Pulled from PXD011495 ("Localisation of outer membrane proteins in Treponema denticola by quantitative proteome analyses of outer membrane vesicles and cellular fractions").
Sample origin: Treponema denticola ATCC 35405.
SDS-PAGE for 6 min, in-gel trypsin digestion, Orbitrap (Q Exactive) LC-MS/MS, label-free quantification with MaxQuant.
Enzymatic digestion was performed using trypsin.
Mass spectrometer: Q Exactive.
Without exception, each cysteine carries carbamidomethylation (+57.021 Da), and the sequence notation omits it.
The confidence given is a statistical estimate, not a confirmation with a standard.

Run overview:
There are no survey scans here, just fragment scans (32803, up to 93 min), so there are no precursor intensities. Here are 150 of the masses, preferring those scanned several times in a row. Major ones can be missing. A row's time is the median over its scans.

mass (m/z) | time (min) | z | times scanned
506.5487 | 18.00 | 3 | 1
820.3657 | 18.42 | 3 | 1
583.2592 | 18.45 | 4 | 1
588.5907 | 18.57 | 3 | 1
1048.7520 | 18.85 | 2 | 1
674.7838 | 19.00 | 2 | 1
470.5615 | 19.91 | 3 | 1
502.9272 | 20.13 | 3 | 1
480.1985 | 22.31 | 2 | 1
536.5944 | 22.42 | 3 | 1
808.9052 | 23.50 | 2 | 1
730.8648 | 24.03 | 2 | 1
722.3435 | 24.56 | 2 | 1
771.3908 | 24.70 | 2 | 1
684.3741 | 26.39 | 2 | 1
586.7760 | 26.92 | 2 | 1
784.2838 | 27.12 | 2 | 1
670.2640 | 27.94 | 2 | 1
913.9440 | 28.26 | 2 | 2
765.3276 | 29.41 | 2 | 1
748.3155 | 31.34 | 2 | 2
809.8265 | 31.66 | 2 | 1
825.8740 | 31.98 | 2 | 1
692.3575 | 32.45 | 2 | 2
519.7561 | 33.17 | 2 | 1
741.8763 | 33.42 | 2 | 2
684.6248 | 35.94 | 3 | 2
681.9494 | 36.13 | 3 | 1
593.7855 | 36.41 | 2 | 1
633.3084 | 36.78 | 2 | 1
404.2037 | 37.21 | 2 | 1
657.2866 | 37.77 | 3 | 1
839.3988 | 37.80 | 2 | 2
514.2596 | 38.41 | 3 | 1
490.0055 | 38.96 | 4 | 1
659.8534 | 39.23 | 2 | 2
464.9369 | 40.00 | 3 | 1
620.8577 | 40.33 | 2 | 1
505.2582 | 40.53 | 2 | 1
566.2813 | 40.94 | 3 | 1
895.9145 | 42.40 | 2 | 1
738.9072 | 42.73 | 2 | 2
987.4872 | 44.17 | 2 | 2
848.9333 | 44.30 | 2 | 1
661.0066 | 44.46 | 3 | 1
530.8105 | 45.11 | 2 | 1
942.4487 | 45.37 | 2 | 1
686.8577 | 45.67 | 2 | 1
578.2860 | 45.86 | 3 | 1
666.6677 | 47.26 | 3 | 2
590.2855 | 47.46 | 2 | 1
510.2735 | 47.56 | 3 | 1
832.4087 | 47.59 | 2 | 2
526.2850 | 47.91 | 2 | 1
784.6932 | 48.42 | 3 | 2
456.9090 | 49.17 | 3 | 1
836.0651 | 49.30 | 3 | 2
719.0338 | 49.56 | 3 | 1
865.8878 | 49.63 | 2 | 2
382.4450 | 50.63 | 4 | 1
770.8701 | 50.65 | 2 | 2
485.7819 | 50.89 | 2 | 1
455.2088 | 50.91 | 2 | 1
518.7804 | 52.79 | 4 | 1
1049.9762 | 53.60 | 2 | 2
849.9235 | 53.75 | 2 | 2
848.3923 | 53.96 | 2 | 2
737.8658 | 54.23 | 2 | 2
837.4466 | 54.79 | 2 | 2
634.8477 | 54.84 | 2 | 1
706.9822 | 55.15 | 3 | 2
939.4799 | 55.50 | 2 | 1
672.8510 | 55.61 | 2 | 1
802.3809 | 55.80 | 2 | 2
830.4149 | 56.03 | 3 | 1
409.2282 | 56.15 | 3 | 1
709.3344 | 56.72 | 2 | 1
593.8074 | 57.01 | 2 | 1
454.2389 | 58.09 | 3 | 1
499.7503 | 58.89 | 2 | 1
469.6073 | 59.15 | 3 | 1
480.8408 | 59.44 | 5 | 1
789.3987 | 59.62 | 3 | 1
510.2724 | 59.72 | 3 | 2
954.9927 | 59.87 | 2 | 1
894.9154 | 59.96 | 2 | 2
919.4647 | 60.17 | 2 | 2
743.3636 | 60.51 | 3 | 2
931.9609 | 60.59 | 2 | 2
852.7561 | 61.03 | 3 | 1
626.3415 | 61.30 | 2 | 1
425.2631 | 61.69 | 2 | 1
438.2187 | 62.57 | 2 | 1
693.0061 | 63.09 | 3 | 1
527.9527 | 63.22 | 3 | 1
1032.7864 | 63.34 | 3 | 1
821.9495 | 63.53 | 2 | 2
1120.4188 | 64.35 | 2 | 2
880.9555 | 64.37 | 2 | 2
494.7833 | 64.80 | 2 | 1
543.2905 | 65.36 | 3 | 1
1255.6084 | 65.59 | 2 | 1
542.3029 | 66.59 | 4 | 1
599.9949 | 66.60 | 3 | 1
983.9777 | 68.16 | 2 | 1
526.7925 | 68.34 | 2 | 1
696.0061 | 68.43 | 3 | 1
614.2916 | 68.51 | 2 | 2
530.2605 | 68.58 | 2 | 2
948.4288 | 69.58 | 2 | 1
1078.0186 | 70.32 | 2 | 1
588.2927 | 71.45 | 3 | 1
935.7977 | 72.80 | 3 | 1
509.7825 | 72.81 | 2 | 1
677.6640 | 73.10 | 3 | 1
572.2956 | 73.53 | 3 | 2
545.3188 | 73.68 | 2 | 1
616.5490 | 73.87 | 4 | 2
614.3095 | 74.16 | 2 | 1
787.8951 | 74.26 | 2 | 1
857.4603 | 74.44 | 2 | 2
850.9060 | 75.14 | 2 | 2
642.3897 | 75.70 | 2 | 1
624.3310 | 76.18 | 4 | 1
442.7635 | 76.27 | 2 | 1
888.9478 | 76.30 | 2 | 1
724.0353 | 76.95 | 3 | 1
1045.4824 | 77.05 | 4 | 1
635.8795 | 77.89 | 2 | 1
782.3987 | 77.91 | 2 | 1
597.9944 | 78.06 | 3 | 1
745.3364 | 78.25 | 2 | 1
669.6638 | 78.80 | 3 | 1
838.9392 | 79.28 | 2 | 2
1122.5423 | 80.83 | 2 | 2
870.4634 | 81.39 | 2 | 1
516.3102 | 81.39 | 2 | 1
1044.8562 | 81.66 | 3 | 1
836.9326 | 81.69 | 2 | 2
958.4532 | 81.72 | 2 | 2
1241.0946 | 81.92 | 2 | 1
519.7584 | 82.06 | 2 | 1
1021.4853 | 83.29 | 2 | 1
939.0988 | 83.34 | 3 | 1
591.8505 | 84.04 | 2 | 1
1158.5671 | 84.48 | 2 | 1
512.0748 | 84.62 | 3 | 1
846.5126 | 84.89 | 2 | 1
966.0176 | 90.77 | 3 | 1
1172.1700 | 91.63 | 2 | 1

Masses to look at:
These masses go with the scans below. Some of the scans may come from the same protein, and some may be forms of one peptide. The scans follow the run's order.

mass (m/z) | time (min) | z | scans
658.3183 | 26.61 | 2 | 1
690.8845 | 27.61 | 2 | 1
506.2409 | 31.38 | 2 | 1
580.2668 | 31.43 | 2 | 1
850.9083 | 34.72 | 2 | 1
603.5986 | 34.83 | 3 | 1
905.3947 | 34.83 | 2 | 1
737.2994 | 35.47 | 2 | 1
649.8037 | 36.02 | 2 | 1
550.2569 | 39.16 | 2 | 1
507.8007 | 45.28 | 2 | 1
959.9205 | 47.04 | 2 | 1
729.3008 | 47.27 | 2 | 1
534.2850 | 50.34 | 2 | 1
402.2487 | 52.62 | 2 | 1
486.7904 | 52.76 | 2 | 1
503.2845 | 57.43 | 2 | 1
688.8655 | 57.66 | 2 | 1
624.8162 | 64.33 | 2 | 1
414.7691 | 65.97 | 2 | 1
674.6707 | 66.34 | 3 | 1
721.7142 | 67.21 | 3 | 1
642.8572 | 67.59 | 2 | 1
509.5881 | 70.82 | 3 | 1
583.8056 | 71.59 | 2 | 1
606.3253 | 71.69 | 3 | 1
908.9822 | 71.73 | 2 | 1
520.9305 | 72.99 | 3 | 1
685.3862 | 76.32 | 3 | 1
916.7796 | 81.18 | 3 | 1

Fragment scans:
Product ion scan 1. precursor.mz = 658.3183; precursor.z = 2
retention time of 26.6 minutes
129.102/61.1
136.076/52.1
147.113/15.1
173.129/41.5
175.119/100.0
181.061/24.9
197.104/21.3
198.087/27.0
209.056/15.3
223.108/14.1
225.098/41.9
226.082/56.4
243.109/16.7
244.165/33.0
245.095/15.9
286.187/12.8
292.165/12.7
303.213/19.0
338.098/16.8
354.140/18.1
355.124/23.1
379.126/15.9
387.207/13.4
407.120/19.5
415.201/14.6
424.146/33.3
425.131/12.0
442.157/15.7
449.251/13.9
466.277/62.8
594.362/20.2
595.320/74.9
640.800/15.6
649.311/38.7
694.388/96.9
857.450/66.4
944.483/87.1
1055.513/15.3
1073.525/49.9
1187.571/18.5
Peak annotations:
175.119  y1 +R
303.213  y2 +K
466.277  y3 +Y
595.320  y4 +E
694.388  y5 +V
857.450  y6 +Y
944.483  y7 +S
1073.525  y8 +E
1187.571  y9 +N
243.109  b2 +QN
286.187  y2-17
449.251  y3-17
1055.513  y8-18
225.098  b2-18
226.082  b2-17
354.140  b3-18
355.124  b3-17
442.157  b4-17
649.311  prec-18(2+)
292.165  int. YK
136.076  Y immonium
Candidate: QNESYVEYKR
Match probability: 99%
Source protein: Adenylate/guanylate cyclase catalytic domain protein (TDE_0401, Q73QP2)

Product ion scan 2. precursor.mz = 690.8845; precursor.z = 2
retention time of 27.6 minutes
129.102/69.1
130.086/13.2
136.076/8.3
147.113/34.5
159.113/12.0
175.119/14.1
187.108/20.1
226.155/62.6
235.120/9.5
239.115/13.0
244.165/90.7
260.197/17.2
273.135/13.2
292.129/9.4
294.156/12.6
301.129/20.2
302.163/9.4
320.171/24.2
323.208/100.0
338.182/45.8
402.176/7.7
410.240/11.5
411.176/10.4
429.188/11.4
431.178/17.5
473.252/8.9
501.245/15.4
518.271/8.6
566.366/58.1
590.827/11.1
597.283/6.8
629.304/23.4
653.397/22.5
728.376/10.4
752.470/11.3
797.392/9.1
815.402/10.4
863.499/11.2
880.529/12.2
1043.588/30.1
Peak annotations:
147.113  y1 +K
244.165  y2 +P
566.366  y5 +PPK
653.397  y6 +S
752.470  y7 +V
880.529  y8 +Q
1043.588  y9 +Y
590.827  y10(2+) +H
338.182  b3 +VTH
501.245  b4 +Y
629.304  b5 +Q
728.376  b6 +V
815.402  b7 +S
129.102  y1-18
130.086  y1-17
226.155  y2-18
863.499  y8-17
320.171  b3-18
797.392  b7-18
473.252  a4
159.113  int. VS-28
187.108  int. VS
239.115  int. TH
273.135  int. HY-28
292.129  int. YQ
301.129  int. HY
323.208  int. PPK
402.176  int. THY
410.240  int. SPPK
429.188  int. HYQ
136.076  Y immonium
Candidate: VTHYQVSPPKPK
Match probability: 99%
Source protein: Adenylate/guanylate cyclase catalytic domain protein (TDE_0401, Q73QP2)

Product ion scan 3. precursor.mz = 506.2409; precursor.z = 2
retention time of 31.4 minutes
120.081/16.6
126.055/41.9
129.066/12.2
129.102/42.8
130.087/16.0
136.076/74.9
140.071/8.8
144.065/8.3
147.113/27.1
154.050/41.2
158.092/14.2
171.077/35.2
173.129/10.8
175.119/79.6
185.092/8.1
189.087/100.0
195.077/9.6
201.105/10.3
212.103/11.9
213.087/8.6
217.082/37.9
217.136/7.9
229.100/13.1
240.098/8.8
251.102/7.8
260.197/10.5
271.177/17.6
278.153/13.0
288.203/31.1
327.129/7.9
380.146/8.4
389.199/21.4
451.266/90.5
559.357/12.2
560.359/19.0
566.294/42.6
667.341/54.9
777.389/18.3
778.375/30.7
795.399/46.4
Peak annotations:
175.119  y1 +R
288.203  y2 +L
451.266  y3 +Y
566.294  y4 +D
667.341  y5 +T
795.399  y6 +Q
217.082  b2 +SE
158.092  y1-17
271.177  y2-17
777.389  y6-18
778.375  y6-17
389.199  y6-18(2+)
327.129  b3-18
189.087  a2
380.146  int. TDY
136.076  Y immonium
Candidate: SEQTDYLR
Match probability: 99%
Source protein: Uracil-DNA glycosylase-like domain-containing protein (TDE_1957, Q73LA8)

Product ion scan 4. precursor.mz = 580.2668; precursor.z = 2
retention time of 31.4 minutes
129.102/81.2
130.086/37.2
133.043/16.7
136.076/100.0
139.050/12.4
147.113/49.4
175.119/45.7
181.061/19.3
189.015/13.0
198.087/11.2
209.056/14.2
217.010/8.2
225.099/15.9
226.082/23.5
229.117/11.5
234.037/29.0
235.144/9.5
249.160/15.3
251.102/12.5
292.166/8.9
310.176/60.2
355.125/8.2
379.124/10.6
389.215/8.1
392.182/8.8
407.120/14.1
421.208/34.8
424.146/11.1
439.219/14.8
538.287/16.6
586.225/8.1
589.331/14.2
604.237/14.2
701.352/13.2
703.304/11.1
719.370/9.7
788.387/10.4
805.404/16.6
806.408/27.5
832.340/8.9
Compared with scan 1, this peptide measures about 156.10 Da lighter. Moved by the same mass: that scan's y2 to 147.113 (y1 here), y3 to 310.176 (y2 here), y4 to 439.219 (y3 here), y5 to 538.287 (y4 here), y6 to 701.352 (y5 here).
Peak annotations:
147.113  y1 +K
310.176  y2 +Y
439.219  y3 +E
538.287  y4 +V
701.352  y5 +Y
788.387  y6 +S
129.102  y1-18
130.086  y1-17
292.166  y2-18
421.208  y3-18
225.099  b2-18
226.082  b2-17
355.125  b3-17
604.237  b5-18
703.304  b6-18
832.340  b7-18
229.117  int. VE
251.102  int. SY
392.182  int. YVE
136.076  Y immonium
Candidate: QNESYVEYK
Match probability: 99%
Source protein: Adenylate/guanylate cyclase catalytic domain protein (TDE_0401, Q73QP2)

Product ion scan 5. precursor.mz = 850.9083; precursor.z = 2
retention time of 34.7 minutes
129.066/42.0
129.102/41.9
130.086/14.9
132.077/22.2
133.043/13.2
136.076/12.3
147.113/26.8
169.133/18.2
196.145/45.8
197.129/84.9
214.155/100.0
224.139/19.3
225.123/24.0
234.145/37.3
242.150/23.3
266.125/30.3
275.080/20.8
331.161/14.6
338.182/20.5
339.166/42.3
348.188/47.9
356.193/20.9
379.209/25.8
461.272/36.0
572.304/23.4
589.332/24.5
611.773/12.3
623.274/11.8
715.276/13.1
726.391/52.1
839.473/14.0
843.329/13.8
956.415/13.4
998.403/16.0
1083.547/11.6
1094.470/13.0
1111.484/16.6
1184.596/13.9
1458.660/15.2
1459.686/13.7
Peak annotations:
147.113  y1 +K
234.145  y2 +S
348.188  y3 +N
461.272  y4 +I
589.332  y5 +Q
726.391  y6 +H
839.473  y7 +I
1083.547  y9 +DE
1184.596  y10 +T
1458.660  y12 +NC
242.150  b2 +QI
356.193  b3 +N
1111.484  b9
129.102  y1-18
130.086  y1-17
331.161  y3-17
572.304  y5-17
224.139  b2-18
225.123  b2-17
338.182  b3-18
339.166  b3-17
715.276  b6-17
843.329  b7-18
956.415  b8-18
1094.470  b9-17
214.155  a2
266.125  int. HQ
275.080  int. NC
379.209  int. IHQ
133.043  C(cam) immonium
Candidate: QINCTDEIHQINSK with an M+1 precursor
Match probability: 99%
Source protein: Uracil-DNA glycosylase-like domain-containing protein (TDE_1957, Q73LA8)

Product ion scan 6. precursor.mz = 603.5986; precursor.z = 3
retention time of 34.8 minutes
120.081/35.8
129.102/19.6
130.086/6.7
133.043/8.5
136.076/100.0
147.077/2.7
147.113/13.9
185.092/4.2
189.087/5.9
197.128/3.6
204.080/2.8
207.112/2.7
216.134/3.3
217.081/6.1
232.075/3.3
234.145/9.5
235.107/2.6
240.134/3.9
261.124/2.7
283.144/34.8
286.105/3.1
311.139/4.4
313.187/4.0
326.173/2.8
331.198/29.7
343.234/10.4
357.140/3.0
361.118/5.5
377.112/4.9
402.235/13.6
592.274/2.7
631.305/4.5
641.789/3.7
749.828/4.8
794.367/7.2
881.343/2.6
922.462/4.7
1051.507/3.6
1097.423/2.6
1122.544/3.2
Peak annotations:
147.113  y1 +K
234.145  y2 +S
331.198  y3 +P
402.235  y4 +A
631.305  y6 +ND
794.367  y7 +Y
922.462  y8 +K
1051.507  y9 +E
1122.544  y10 +A
641.789  y11(2+) +C
749.828  y13(2+) +SE
311.139  b2 +YF
129.102  y1-18
130.086  y1-17
216.134  y2-18
313.187  y3-18
283.144  a2
185.092  int. PS
189.087  int. SE-28
204.080  int. CA-28
207.112  int. FS-28
217.081  int. SE
232.075  int. CA
235.107  int. FS
361.118  int. ECA
377.112  int. SEC
120.081  F immonium
133.043  C(cam) immonium
136.076  Y immonium
Candidate: YFSECAEKYNDAPSK
Match probability: 99%
Source protein: Adenylate/guanylate cyclase catalytic domain protein (TDE_0401, Q73QP2)

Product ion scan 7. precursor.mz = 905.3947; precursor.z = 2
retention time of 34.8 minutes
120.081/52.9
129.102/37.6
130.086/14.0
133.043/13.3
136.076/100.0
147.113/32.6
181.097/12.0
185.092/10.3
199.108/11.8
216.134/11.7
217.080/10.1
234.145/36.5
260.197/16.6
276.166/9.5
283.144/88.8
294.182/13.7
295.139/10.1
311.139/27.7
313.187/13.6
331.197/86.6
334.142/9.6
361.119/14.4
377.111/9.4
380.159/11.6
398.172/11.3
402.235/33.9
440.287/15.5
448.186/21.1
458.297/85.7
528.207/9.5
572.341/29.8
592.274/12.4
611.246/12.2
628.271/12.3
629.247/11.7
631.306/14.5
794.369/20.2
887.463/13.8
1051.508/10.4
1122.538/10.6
Peak annotations:
147.113  y1 +K
234.145  y2 +S
331.197  y3 +P
402.235  y4 +A
631.306  y6 +ND
794.369  y7 +Y
1051.508  y9 +EK
1122.538  y10 +A
311.139  b2 +YF
398.172  b3 +S
129.102  y1-18
130.086  y1-17
216.134  y2-18
313.187  y3-18
380.159  b3-18
283.144  a2
185.092  int. PS
217.080  int. SE
361.119  int. ECA
377.111  int. SEC
120.081  F immonium
133.043  C(cam) immonium
136.076  Y immonium
Candidate: YFSECAEKYNDAPSK with an M+1 precursor
Match probability: 99%
Source protein: Adenylate/guanylate cyclase catalytic domain protein (TDE_0401, Q73QP2)

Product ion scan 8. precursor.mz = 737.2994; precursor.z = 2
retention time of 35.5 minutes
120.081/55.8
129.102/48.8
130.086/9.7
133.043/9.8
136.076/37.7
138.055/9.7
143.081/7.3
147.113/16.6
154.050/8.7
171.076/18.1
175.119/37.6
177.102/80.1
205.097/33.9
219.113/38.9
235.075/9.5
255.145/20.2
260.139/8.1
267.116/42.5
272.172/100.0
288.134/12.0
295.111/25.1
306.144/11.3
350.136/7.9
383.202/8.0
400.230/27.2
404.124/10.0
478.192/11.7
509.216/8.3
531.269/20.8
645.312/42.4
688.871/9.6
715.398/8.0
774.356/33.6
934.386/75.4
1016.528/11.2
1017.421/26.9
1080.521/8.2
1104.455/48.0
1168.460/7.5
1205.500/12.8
Peak annotations:
175.119  y1 +R
272.172  y2 +P
400.230  y3 +Q
531.269  y4 +M
645.312  y5 +N
774.356  y6 +E
934.386  y7 +C
1168.460  y9 +SM[Oxidation]
205.097  b2 +GF
306.144  b3 +T
255.145  y2-17
383.202  y3-17
1017.421  y8-64
1104.455  y9-64
1205.500  y10-64
288.134  b3-18
177.102  a2
235.075  int. SM[Oxidation]
404.124  int. CEN
120.081  F immonium
133.043  C(cam) immonium
Candidate: GFTSM[Oxidation]CENMQPR
Match probability: 99%
Source protein: Adenylate/guanylate cyclase catalytic domain protein (TDE_0401, Q73QP2)

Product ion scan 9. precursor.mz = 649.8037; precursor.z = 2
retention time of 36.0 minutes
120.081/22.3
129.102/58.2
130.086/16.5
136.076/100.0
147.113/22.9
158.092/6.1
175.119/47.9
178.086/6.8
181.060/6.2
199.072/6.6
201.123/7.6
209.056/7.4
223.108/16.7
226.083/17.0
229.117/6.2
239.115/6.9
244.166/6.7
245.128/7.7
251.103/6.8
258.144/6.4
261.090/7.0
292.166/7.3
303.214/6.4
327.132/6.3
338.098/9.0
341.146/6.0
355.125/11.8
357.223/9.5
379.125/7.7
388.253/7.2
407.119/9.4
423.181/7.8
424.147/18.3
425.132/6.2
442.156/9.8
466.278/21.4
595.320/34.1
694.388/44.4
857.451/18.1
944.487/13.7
Relative to scan 1, this peptide measures about 17.03 Da lighter. The peaks in common include scan 1's y1, y2, y3, y4, y5, y6 and y7. Shifted by that mass: scan 1's b2 to 226.083.
Peak annotations:
175.119  y1 +R
303.214  y2 +K
466.278  y3 +Y
595.320  y4 +E
694.388  y5 +V
857.451  y6 +Y
944.487  y7 +S
226.083  b2 +[Gln->pyro-Glu]-QN
355.125  b3 +E
442.156  b4 +S
158.092  y1-17
209.056  b2-17
338.098  b3-17
424.147  b4-18
425.132  b4-17
327.132  a3
201.123  int. VE-28
223.108  int. SY-28
229.117  int. VE
251.103  int. SY
292.166  int. YK
136.076  Y immonium
Candidate: [Gln->pyro-Glu]-QNESYVEYKR
Match probability: 99%
Source protein: Adenylate/guanylate cyclase catalytic domain protein (TDE_0401, Q73QP2)

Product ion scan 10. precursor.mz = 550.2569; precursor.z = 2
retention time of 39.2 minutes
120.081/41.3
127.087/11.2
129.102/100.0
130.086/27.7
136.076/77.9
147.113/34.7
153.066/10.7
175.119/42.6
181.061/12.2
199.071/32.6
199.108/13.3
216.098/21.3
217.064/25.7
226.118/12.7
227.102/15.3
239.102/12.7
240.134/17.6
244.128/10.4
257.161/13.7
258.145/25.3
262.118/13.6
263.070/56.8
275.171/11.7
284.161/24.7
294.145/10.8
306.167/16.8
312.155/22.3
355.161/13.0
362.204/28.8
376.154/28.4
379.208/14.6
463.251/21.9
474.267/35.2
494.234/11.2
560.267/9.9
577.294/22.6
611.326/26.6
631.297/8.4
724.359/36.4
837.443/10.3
Peak annotations:
147.113  y1 +K
275.171  y2 +Q
362.204  y3 +S
463.251  y4 +T
577.294  y5 +N
724.359  y6 +F
837.443  y7 +L
263.070  b2 +M[Oxidation]D
376.154  b3 +L
129.102  y1-18
130.086  y1-17
257.161  y2-18
258.145  y2-17
560.267  y5-17
199.071  b2-64
312.155  b3-64
120.081  F immonium
Candidate: M[Oxidation]DLFNTSQK
Match probability: 99%
Source protein: Adenylate/guanylate cyclase catalytic domain protein (TDE_0401, Q73QP2)

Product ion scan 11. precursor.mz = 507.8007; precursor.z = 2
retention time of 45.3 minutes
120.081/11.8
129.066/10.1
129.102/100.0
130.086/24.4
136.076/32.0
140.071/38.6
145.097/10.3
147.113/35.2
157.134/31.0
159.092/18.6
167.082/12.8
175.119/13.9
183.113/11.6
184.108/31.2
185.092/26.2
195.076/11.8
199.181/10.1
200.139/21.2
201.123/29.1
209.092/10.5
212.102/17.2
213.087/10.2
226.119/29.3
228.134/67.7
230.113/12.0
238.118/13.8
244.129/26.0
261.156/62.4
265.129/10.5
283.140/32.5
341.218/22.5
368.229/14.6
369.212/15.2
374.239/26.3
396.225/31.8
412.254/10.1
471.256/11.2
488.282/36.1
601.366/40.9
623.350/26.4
Peak annotations:
147.113  y1 +K
261.156  y2 +N
374.239  y3 +L
488.282  y4 +N
601.366  y5 +I
230.113  b2 +QT
129.102  y1-18
130.086  y1-17
244.129  y2-17
471.256  y4-17
212.102  b2-18
213.087  b2-17
283.140  b3-18
396.225  b4-18
623.350  b6-18
341.218  int. IIN
412.254  int. AIIN
Candidate: QTAIINLNK
Match probability: 99%
Source protein: Uracil-DNA glycosylase-like domain-containing protein (TDE_1957, Q73LA8)

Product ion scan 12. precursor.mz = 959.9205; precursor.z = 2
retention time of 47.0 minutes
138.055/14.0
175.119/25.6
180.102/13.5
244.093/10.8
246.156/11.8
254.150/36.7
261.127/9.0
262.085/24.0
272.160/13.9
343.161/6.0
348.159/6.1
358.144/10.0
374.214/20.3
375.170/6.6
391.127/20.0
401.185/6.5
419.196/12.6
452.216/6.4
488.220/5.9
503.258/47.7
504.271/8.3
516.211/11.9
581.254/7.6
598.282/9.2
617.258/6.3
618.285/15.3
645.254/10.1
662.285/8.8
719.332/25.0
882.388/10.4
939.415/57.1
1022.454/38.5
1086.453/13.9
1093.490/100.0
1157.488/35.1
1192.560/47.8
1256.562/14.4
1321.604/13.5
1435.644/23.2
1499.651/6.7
Peak annotations:
261.127  y2-17
1256.562  y10-18
Candidate: KPECETCFLSDICMK with an M+1 precursor
Match probability: 60%
Lower-ranked matches: MPREGSSSEYSSSSSSPR with an M+1 precursor (15%)
The fragments do not clearly separate these candidates.
Source protein: Endonuclease III (nth, Q73JX9), if the peptide is right

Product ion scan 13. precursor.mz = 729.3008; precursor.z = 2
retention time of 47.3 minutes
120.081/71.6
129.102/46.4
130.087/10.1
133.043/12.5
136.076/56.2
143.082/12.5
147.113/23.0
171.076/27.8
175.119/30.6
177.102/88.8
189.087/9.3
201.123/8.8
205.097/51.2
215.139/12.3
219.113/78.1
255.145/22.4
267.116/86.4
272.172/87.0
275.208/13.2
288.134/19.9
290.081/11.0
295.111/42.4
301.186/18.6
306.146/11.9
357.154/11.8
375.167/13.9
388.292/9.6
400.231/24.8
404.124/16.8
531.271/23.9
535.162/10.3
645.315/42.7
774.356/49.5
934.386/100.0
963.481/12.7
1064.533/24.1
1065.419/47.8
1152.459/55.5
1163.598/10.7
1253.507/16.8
Compared with scan 8, the neutral mass is about 16.00 Da lighter. Shared peaks include scan 8's b3, y1, y2, y3, y4, y5, y6 and y7. Moved by the same mass: scan 8's y9 to 1152.459.
Peak annotations:
175.119  y1 +R
272.172  y2 +P
400.231  y3 +Q
531.271  y4 +M
645.315  y5 +N
774.356  y6 +E
934.386  y7 +C
1065.419  y8 +M
1152.459  y9 +S
1253.507  y10 +T
205.097  b2 +GF
306.146  b3 +T
255.145  y2-17
288.134  b3-18
375.167  b4-18
177.102  a2
171.076  int. TS-18
189.087  int. TS
290.081  int. CE
404.124  int. CEN
535.162  int. MCEN
120.081  F immonium
133.043  C(cam) immonium
Candidate: GFTSMCENMQPR
Match probability: 99%
Source protein: Adenylate/guanylate cyclase catalytic domain protein (TDE_0401, Q73QP2)
Likely interfering peptide: YMVTAEDEMLKK, 2+, precursor 729.35. Ions: y1 147.113, y2 275.208, b2 295.111, y3 388.292, y8 963.481, y9 1064.533, y10 1163.598

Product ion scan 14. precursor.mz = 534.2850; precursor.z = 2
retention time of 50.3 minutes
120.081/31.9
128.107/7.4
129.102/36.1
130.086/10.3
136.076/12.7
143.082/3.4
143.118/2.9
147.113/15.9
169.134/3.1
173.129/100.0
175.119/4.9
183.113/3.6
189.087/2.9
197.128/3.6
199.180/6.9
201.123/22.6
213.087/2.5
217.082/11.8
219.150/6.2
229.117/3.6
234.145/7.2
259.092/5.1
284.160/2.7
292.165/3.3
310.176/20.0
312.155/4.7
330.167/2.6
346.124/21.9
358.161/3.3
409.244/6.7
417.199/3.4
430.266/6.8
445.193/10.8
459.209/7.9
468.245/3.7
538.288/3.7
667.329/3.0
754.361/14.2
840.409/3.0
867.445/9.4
Peak annotations:
147.113  y1 +K
310.176  y2 +Y
409.244  y3 +V
538.288  y4 +E
667.329  y5 +E
754.361  y6 +S
867.445  y7 +I
201.123  b2 +SI
129.102  y1-18
130.086  y1-17
292.165  y2-18
183.113  b2-18
173.129  a2
189.087  int. SE-28
217.082  int. SE
229.117  int. EV
259.092  int. EE
312.155  int. ISE-18
330.167  int. ISE
346.124  int. SEE
358.161  int. EEV
445.193  int. SEEV
459.209  int. ISEE
136.076  Y immonium
Candidate: SIISEEVYK
Match probability: 99%
Source protein: Adenylate/guanylate cyclase catalytic domain protein (TDE_0401, Q73QP2)

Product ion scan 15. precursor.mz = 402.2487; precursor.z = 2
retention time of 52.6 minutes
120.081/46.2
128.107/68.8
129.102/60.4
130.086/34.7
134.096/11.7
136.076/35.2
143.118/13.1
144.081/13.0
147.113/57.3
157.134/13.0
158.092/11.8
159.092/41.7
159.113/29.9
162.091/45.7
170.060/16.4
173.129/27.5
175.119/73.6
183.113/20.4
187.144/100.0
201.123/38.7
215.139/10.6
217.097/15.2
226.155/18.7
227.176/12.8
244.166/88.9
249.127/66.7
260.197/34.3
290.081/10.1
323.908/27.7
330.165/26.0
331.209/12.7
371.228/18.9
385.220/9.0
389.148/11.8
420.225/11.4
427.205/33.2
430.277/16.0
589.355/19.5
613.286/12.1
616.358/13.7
Peak annotations:
147.113  y1 +K
260.197  y2 +L
589.355  y5 +SIE
215.139  b2 +TL
129.102  y1-18
130.086  y1-17
371.228  y3-18
187.144  a2
330.165  int. SIE
Candidate: TLSIELK
Match probability: 90%
Source protein: Adenylate/guanylate cyclase catalytic domain protein (TDE_0401, Q73QP2)

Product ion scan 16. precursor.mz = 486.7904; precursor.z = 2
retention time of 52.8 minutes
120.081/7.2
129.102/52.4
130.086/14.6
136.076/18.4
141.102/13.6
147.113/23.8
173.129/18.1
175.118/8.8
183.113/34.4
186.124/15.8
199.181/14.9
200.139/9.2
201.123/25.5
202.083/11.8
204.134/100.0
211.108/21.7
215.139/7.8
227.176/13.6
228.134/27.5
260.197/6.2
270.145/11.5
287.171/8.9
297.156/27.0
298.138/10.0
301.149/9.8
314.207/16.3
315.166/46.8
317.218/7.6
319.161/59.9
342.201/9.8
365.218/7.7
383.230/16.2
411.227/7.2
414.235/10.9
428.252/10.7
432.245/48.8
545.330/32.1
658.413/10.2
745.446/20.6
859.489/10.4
Peak annotations:
147.113  y1 +K
204.134  y2 +G
319.161  y3 +D
432.245  y4 +L
545.330  y5 +I
658.413  y6 +L
745.446  y7 +S
859.489  y8 +N
228.134  b2 +IN
315.166  b3 +S
428.252  b4 +L
129.102  y1-18
130.086  y1-17
186.124  y2-18
301.149  y3-18
414.235  y4-18
211.108  b2-17
297.156  b3-18
298.138  b3-17
411.227  b4-17
200.139  a2
287.171  a3
173.129  int. SL-28
183.113  int. SL-18
199.181  int. LI-28
201.123  int. SL
202.083  int. NS
227.176  int. LI
314.207  int. SLI
342.201  int. ILD
Candidate: INSLILDGK
Match probability: 99%
Source protein: Uracil-DNA glycosylase-like domain-containing protein (TDE_1957, Q73LA8)

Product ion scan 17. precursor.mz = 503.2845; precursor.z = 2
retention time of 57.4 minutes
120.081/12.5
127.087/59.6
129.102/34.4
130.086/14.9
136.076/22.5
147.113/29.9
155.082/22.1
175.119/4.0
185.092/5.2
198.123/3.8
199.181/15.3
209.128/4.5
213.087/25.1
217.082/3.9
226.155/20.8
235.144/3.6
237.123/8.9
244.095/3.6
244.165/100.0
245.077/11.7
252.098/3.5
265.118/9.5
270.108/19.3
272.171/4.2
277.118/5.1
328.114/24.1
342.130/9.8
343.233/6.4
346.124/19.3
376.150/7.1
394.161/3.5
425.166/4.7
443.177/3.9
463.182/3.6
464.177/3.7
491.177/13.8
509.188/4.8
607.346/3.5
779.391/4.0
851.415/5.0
Peak annotations:
147.113  y1 +K
779.391  y6
129.102  y1-18
130.086  y1-17
199.181  a2
120.081  F immonium
Candidate: LIFEENIK
Match probability: 70%
Source protein: Adenylate/guanylate cyclase catalytic domain protein (TDE_0401, Q73QP2), if the peptide is right

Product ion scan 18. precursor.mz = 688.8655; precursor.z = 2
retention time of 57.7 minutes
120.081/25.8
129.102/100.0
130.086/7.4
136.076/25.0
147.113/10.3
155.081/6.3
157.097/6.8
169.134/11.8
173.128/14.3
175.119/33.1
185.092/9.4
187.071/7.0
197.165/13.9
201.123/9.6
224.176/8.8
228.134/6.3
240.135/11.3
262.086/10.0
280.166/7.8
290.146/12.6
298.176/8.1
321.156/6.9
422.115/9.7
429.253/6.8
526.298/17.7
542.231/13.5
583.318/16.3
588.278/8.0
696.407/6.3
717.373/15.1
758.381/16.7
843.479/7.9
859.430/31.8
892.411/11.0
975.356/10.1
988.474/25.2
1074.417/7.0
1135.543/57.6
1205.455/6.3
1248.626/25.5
Peak annotations:
175.119  y1 +R
588.278  y4 +SYY
758.381  y6 +GL
859.430  y7 +T
988.474  y8 +E
1135.543  y9 +F
1248.626  y10 +L
321.156  y2-17
224.176  b2-18
173.128  int. LS-28
201.123  int. LS
120.081  F immonium
136.076  Y immonium
Candidate: KLFETGLSYYR
Match probability: 99%
Source protein: Adenylate/guanylate cyclase catalytic domain protein (TDE_0401, Q73QP2)

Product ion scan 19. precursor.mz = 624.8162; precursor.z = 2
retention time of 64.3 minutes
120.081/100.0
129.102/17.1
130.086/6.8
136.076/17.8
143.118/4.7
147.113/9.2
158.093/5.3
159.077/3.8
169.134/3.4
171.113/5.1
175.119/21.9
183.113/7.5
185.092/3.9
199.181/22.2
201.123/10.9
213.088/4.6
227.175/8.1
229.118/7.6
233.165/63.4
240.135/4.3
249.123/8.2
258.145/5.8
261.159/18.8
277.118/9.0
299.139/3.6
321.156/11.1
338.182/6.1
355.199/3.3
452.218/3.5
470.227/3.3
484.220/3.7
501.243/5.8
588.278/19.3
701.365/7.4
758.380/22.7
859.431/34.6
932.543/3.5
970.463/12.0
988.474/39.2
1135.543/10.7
Compared with scan 18, the neutral mass is about 128.10 Da lighter. The peaks in common include that scan's y1, y4, y6, y7, y8 and y9.
Peak annotations:
175.119  y1 +R
338.182  y2 +Y
501.243  y3 +Y
588.278  y4 +S
701.365  y5 +L
758.380  y6 +G
859.431  y7 +T
988.474  y8 +E
1135.543  y9 +F
261.159  b2 +LF
158.093  y1-17
321.156  y2-17
484.220  y3-17
970.463  y8-18
233.165  a2
143.118  int. GL-28
159.077  int. TG
171.113  int. GL
183.113  int. LS-18
201.123  int. LS
240.135  int. GLS-18
249.123  int. FE-28
258.145  int. GLS
277.118  int. FE
120.081  F immonium
136.076  Y immonium
Candidate: LFETGLSYYR
Match probability: 99%
Source protein: Adenylate/guanylate cyclase catalytic domain protein (TDE_0401, Q73QP2)

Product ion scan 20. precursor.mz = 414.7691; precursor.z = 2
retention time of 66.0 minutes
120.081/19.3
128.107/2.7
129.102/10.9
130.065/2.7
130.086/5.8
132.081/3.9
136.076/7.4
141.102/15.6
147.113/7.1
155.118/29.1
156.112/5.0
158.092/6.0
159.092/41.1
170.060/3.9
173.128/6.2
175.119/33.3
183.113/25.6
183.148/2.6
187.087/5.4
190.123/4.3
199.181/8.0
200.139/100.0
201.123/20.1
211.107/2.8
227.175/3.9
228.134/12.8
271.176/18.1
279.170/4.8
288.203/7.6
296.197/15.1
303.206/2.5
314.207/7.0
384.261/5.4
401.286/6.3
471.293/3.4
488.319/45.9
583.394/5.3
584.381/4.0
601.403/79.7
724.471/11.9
Peak annotations:
175.119  y1 +R
288.203  y2 +I
401.286  y3 +L
488.319  y4 +S
601.403  y5 +I
228.134  b2 +NI
158.092  y1-17
271.176  y2-17
384.261  y3-17
471.293  y4-17
583.394  y5-18
584.381  y5-17
211.107  b2-17
200.139  a2
173.128  int. IS-28
183.113  int. IS-18
199.181  int. II-28
201.123  int. IS
227.175  int. II
296.197  int. IIS-18
314.207  int. IIS
Candidate: NIISLIR
Match probability: 99%
Source protein: Adenylate/guanylate cyclase catalytic domain protein (TDE_0401, Q73QP2)

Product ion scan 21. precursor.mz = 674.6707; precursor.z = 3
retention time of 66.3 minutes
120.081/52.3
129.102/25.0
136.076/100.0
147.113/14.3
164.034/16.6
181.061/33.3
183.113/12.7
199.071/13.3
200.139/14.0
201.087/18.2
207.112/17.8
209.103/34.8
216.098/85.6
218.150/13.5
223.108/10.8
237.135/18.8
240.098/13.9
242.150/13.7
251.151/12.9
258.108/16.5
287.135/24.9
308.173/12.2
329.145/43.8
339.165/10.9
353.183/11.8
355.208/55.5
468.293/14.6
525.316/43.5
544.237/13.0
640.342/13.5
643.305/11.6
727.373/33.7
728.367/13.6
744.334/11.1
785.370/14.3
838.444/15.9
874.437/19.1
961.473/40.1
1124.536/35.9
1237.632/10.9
Peak annotations:
147.113  y1 +K
218.150  y2 +A
355.208  y3 +H
468.293  y4 +L
525.316  y5 +G
640.342  y6 +D
727.373  y7 +S
874.437  y8 +F
961.473  y9 +S
1124.536  y10 +Y
1237.632  y11 +I
216.098  b2 +SQ
287.135  b3 +A
544.237  b5 +EQ
643.305  b6 +V
129.102  y1-18
200.139  y2-18
199.071  b2-17
201.087  int. AE
209.103  int. HA
240.098  int. EQ-18
242.150  int. VAA
251.151  int. LH
258.108  int. EQ
308.173  int. GLH
329.145  int. QAE
120.081  F immonium
136.076  Y immonium
Candidate: SQAEQVAAIYSFSDGLHAK
Match probability: 99%
Source protein: Adenylate/guanylate cyclase catalytic domain protein (TDE_0401, Q73QP2)

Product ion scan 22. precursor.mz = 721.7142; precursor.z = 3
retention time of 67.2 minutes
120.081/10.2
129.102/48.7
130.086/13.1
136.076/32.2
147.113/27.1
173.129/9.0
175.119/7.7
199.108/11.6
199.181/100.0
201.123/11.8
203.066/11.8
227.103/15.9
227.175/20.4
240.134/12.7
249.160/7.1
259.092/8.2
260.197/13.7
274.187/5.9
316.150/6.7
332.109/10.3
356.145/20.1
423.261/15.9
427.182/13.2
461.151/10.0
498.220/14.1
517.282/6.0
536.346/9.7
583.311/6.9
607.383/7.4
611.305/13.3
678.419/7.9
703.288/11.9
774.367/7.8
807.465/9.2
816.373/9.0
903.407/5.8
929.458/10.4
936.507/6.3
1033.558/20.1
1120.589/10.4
Peak annotations:
147.113  y1 +K
260.197  y2 +I
423.261  y3 +Y
536.346  y4 +L
607.383  y5 +A
678.419  y6 +A
807.465  y7 +E
936.507  y8 +E
1033.558  y9 +P
517.282  y9(2+)
1120.589  y10 +S
227.175  b2 +LI
929.458  b8
129.102  y1-18
130.086  y1-17
199.181  a2
173.129  int. IS-28
199.108  int. PE-28
201.123  int. IS
203.066  int. SD
227.103  int. PE
259.092  int. EE
316.150  int. ISD
332.109  int. SDE
356.145  int. PEE
427.182  int. PEEA
461.151  int. SDEE
498.220  int. PEEAA
611.305  int. PEEAAL
136.076  Y immonium
Candidate: LISDEEKNISPEEAALYIK with an M+1 precursor
Match probability: 99%
Source protein: Adenylate/guanylate cyclase catalytic domain protein (TDE_0401, Q73QP2)

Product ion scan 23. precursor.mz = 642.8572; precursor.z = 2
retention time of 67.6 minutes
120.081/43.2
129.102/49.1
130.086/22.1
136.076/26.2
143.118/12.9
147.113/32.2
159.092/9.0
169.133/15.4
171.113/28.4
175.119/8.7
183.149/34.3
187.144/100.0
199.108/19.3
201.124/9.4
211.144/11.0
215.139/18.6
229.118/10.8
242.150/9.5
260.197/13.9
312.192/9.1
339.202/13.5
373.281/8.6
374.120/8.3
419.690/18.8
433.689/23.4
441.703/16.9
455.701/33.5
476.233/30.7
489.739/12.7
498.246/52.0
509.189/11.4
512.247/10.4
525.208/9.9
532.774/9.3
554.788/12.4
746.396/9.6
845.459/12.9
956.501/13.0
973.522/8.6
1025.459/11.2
Peak annotations:
147.113  y1 +K
260.197  y2 +L
373.281  y3 +L
746.396  y6 +EED
845.459  y7 +V
973.522  y8 +Q
199.108  b2 +TP
312.192  b3 +I
129.102  y1-18
130.086  y1-17
956.501  y8-17
171.113  a2
339.202  int. PIQ
374.120  int. EED
Candidate: TPIQVEEDLLK
Match probability: 99%
Source protein: Endonuclease III (nth, Q73JX9)

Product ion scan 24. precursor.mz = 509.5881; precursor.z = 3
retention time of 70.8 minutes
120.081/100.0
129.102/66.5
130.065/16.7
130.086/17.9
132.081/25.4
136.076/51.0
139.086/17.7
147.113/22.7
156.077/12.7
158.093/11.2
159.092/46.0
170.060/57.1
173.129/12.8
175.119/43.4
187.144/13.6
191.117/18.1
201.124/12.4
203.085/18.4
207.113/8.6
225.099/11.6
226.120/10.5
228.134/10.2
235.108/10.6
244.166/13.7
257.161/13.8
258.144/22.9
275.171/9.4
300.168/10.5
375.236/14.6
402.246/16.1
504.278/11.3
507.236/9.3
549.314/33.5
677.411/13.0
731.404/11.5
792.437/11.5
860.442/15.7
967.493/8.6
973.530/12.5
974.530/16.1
Peak annotations:
175.119  y1 +R
402.246  y3 +LN
549.314  y4 +F
677.411  y5 +K
792.437  y6 +D
158.093  y1-17
504.278  int. LDKF
120.081  F immonium
Candidate: MM[Oxidation]INDLDKFLNR with an M+1 precursor
Match probability: 40%
Lower-ranked matches: M[Oxidation]MINDLDKFLNR with an M+1 precursor (40%)
The fragments leave the site open.
Source protein: Adenylate/guanylate cyclase catalytic domain protein (TDE_0401, Q73QP2)

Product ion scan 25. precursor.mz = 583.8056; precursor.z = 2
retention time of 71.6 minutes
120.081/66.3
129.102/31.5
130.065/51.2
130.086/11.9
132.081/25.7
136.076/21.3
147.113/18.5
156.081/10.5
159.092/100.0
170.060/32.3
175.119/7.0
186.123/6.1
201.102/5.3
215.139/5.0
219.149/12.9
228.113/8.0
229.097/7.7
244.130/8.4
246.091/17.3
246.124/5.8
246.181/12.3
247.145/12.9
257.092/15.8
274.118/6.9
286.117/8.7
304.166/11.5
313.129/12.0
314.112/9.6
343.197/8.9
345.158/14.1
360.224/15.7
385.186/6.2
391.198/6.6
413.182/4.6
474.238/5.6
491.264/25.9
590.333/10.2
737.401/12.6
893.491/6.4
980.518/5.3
Peak annotations:
147.113  y1 +K
246.181  y2 +V
360.224  y3 +N
491.264  y4 +M
590.333  y5 +V
737.401  y6 +F
893.491  y8 +GV
980.518  y9 +S
274.118  b2 +WS
129.102  y1-18
130.086  y1-17
343.197  y3-17
474.238  y4-17
313.129  b3-18
246.124  a2
219.149  int. VF-28
244.130  int. SGV
246.091  int. MN
247.145  int. VF
304.166  int. GVF
345.158  int. VMN
391.198  int. SGVF
120.081  F immonium
159.092  W immonium
Candidate: WSGVFVMNVK
Match probability: 99%
Source protein: Adenylate/guanylate cyclase catalytic domain protein (TDE_0401, Q73QP2)

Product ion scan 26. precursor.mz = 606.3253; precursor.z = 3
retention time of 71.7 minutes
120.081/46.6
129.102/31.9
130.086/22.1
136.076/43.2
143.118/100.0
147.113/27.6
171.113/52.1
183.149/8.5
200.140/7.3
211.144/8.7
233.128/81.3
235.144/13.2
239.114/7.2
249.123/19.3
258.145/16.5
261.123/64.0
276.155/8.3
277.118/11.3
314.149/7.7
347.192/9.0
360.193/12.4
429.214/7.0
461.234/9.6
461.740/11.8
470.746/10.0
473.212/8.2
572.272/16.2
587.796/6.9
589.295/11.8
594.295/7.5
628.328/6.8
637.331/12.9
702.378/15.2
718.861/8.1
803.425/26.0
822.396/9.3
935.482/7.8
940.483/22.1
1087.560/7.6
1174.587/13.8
Peak annotations:
147.113  y1 +K
276.155  y2 +E
347.192  y3 +A
461.234  y4 +N
589.295  y5 +Q
702.378  y6 +I
803.425  y7 +T
940.483  y8 +H
470.746  y8(2+)
1087.560  y9 +F
1174.587  y10 +S
587.796  y10(2+)
637.331  y11(2+) +V
718.861  y12(2+) +Y
171.113  b2 +GI
129.102  y1-18
130.086  y1-17
258.145  y2-18
572.272  y5-17
461.740  y8-18(2+)
628.328  y11-18(2+)
143.118  a2
183.149  int. LP-28
211.144  int. LP
233.128  int. PY-28
239.114  int. HT
261.123  int. PY
314.149  int. QNA
360.193  int. PYV
473.212  int. SFHT
594.295  int. PYVSF
120.081  F immonium
136.076  Y immonium
Candidate: GILPYVSFHTIQNAEK
Match probability: 99%
Source protein: Adenylate/guanylate cyclase catalytic domain protein (TDE_0401, Q73QP2)

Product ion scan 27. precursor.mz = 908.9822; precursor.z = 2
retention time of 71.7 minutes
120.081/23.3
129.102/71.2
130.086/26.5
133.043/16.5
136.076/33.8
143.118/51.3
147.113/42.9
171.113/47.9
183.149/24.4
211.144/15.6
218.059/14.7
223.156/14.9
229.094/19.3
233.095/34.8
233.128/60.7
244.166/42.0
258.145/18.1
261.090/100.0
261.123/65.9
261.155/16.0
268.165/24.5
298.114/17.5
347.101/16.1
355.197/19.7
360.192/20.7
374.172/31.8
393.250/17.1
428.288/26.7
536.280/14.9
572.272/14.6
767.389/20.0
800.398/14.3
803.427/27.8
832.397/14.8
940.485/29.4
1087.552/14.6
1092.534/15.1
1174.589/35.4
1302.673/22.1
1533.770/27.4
The same neutral mass as scan 26, at another charge and at about the same time. Shared peaks include scan 26's b2, y1, y7, y8, y9 and y10.
Peak annotations:
147.113  y1 +K
803.427  y7
940.485  y8 +H
1087.552  y9 +F
1174.589  y10 +S
1533.770  y13 +PYV
767.389  y13(2+)
171.113  b2 +GI
129.102  y1-18
130.086  y1-17
258.145  y2-18
572.272  y5-17
143.118  a2
360.192  int. PYV
120.081  F immonium
136.076  Y immonium
Candidate: GILPYVSFHTIQNAEK
Match probability: 90%
Source protein: Adenylate/guanylate cyclase catalytic domain protein (TDE_0401, Q73QP2)

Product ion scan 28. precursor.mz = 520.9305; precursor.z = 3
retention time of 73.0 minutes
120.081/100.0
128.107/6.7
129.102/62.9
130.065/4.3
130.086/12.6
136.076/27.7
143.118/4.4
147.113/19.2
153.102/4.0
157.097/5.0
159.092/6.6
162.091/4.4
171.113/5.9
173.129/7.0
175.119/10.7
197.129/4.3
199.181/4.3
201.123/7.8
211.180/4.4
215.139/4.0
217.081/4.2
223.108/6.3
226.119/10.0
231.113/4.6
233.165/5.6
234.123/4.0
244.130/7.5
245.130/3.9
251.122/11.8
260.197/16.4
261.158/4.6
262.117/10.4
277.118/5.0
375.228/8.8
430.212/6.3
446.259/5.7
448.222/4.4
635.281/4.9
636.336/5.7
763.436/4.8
Peak annotations:
260.197  y2 +KL
375.228  y3 +D
636.336  y5 +NF
448.222  b4
430.212  b4-18
120.081  F immonium
Candidate: KTMSLSEFNFDKL with an M+1 precursor
Match probability: 80%
Source protein: Uracil-DNA glycosylase-like domain-containing protein (TDE_1957, Q73LA8), if the peptide is right

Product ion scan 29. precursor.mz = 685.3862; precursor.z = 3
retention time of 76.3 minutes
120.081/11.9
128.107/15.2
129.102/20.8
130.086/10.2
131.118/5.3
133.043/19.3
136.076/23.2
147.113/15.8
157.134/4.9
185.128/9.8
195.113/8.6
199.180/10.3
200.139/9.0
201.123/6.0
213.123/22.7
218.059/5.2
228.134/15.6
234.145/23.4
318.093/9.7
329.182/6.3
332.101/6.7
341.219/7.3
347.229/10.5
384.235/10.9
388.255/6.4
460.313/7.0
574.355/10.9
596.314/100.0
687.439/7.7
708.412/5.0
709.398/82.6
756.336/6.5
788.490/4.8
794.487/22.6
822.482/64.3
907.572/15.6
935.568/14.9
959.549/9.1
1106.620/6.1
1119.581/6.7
Peak annotations:
147.113  y1 +K
234.145  y2 +S
347.229  y3 +L
460.313  y4 +L
574.355  y5 +N
687.439  y6 +L
788.490  y7 +T
959.549  y9 +GN
1119.581  y10 +C
228.134  b2 +NI
384.235  b3 +R
596.314  b5 +PD
709.398  b6 +I
822.482  b7 +I
935.568  b8 +I
129.102  y1-18
130.086  y1-17
200.139  a2
794.487  a7
907.572  a8
201.123  int. LS
218.059  int. CG
329.182  int. NTL
332.101  int. CGN
341.219  int. LNL
133.043  C(cam) immonium
Candidate: NIRPDIIICGNTLNLLSK
Match probability: 99%
Source protein: Uracil-DNA glycosylase-like domain-containing protein (TDE_1957, Q73LA8)

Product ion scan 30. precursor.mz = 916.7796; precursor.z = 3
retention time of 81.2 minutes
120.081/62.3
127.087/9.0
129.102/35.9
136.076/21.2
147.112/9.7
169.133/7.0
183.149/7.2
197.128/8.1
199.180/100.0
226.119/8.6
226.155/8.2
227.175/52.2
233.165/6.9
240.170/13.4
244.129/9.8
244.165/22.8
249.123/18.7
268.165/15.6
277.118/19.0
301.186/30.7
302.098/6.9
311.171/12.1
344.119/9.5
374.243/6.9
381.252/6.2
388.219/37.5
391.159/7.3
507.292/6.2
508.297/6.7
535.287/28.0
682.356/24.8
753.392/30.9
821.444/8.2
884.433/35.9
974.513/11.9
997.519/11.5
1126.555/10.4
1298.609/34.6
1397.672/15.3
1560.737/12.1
Peak annotations:
147.112  y1 +K
244.165  y2 +P
301.186  y3 +G
388.219  y4 +S
535.287  y5 +F
682.356  y6 +F
753.392  y7 +A
884.433  y8 +M
997.519  y9 +I
1126.555  y10 +E
1298.609  y12 +GD
1397.672  y13 +V
1560.737  y14 +Y
227.175  b2 +II
374.243  b3 +F
129.102  y1-18
226.155  y2-18
199.180  a2
244.129  int. DK
249.123  int. FE-28
277.118  int. FE
302.098  int. GDE
344.119  int. NGGD
391.159  int. FEN
120.081  F immonium
136.076  Y immonium
Candidate: IIFENGGDVDKYVGDEIMAFFSGPK
Match probability: 99%
Source protein: Adenylate/guanylate cyclase catalytic domain protein (TDE_0401, Q73QP2)

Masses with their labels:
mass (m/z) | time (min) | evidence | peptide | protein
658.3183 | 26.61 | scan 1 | QNESYVEYKR | Adenylate/guanylate cyclase catalytic domain protein (Q73QP2)
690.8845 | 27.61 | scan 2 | VTHYQVSPPKPK | Adenylate/guanylate cyclase catalytic domain protein (Q73QP2)
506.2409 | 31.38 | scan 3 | SEQTDYLR | Uracil-DNA glycosylase-like domain-containing protein (Q73LA8)
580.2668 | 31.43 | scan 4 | QNESYVEYK | Adenylate/guanylate cyclase catalytic domain protein (Q73QP2)
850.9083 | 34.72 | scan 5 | QINCTDEIHQINSK with an M+1 precursor | Uracil-DNA glycosylase-like domain-containing protein (Q73LA8)
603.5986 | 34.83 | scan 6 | YFSECAEKYNDAPSK | Adenylate/guanylate cyclase catalytic domain protein (Q73QP2)
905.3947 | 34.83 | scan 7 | YFSECAEKYNDAPSK with an M+1 precursor | Adenylate/guanylate cyclase catalytic domain protein (Q73QP2)
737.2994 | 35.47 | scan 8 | GFTSM[Oxidation]CENMQPR | Adenylate/guanylate cyclase catalytic domain protein (Q73QP2)
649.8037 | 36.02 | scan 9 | [Gln->pyro-Glu]-QNESYVEYKR | Adenylate/guanylate cyclase catalytic domain protein (Q73QP2)
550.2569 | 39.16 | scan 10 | M[Oxidation]DLFNTSQK | Adenylate/guanylate cyclase catalytic domain protein (Q73QP2)
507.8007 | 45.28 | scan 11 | QTAIINLNK | Uracil-DNA glycosylase-like domain-containing protein (Q73LA8)
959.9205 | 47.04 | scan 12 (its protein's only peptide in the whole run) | KPECETCFLSDICMK with an M+1 precursor (uncertain) | nth, if the peptide is right (rests on one peptide)
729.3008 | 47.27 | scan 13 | GFTSMCENMQPR | Adenylate/guanylate cyclase catalytic domain protein (Q73QP2)
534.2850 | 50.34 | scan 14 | SIISEEVYK | Adenylate/guanylate cyclase catalytic domain protein (Q73QP2)
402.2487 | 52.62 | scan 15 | TLSIELK | Adenylate/guanylate cyclase catalytic domain protein (Q73QP2)
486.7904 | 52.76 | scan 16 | INSLILDGK | Uracil-DNA glycosylase-like domain-containing protein (Q73LA8)
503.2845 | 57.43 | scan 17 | LIFEENIK (uncertain) | Adenylate/guanylate cyclase catalytic domain protein (Q73QP2), if the peptide is right
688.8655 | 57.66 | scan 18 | KLFETGLSYYR | Adenylate/guanylate cyclase catalytic domain protein (Q73QP2)
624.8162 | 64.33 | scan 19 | LFETGLSYYR | Adenylate/guanylate cyclase catalytic domain protein (Q73QP2)
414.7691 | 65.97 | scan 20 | NIISLIR | Adenylate/guanylate cyclase catalytic domain protein (Q73QP2)
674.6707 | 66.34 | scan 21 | SQAEQVAAIYSFSDGLHAK | Adenylate/guanylate cyclase catalytic domain protein (Q73QP2)
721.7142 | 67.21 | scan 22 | LISDEEKNISPEEAALYIK with an M+1 precursor | Adenylate/guanylate cyclase catalytic domain protein (Q73QP2)
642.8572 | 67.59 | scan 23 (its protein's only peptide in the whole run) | TPIQVEEDLLK | nth (rests on one peptide)
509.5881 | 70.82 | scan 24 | MM[Oxidation]INDLDKFLNR with an M+1 precursor (site uncertain) | Adenylate/guanylate cyclase catalytic domain protein (Q73QP2)
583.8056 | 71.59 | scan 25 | WSGVFVMNVK | Adenylate/guanylate cyclase catalytic domain protein (Q73QP2)
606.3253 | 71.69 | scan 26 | GILPYVSFHTIQNAEK | Adenylate/guanylate cyclase catalytic domain protein (Q73QP2)
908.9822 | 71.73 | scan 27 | GILPYVSFHTIQNAEK | Adenylate/guanylate cyclase catalytic domain protein (Q73QP2)
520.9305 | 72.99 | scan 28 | KTMSLSEFNFDKL with an M+1 precursor (uncertain) | Uracil-DNA glycosylase-like domain-containing protein (Q73LA8), if the peptide is right
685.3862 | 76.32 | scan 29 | NIRPDIIICGNTLNLLSK | Uracil-DNA glycosylase-like domain-containing protein (Q73LA8)
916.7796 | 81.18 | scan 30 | IIFENGGDVDKYVGDEIMAFFSGPK | Adenylate/guanylate cyclase catalytic domain protein (Q73QP2)

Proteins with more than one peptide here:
- Scans 1, 2, 4, 6, 7, 8, 9, 10, 13, 14, 15, 18, 19, 20, 21, 22, 24, 25, 26, 27 and 30: 17 peptides of Adenylate/guanylate cyclase catalytic domain protein (TDE_0401, Q73QP2). These scans cover residues 1-12, 44-52, 166-175, 278-296, 357-375, 504-533, 553-564, 580-604, 683-691, 736-746, 756-770 and 776-797 of its 797 residues. Scan 17 may belong here too.
- Scans 3, 5, 11, 16 and 29: 5 peptides of Uracil-DNA glycosylase-like domain-containing protein (TDE_1957, Q73LA8). These scans cover residues 9-22, 76-84, 89-105 and 139-156 of its 234 residues. Scan 28 may belong here too.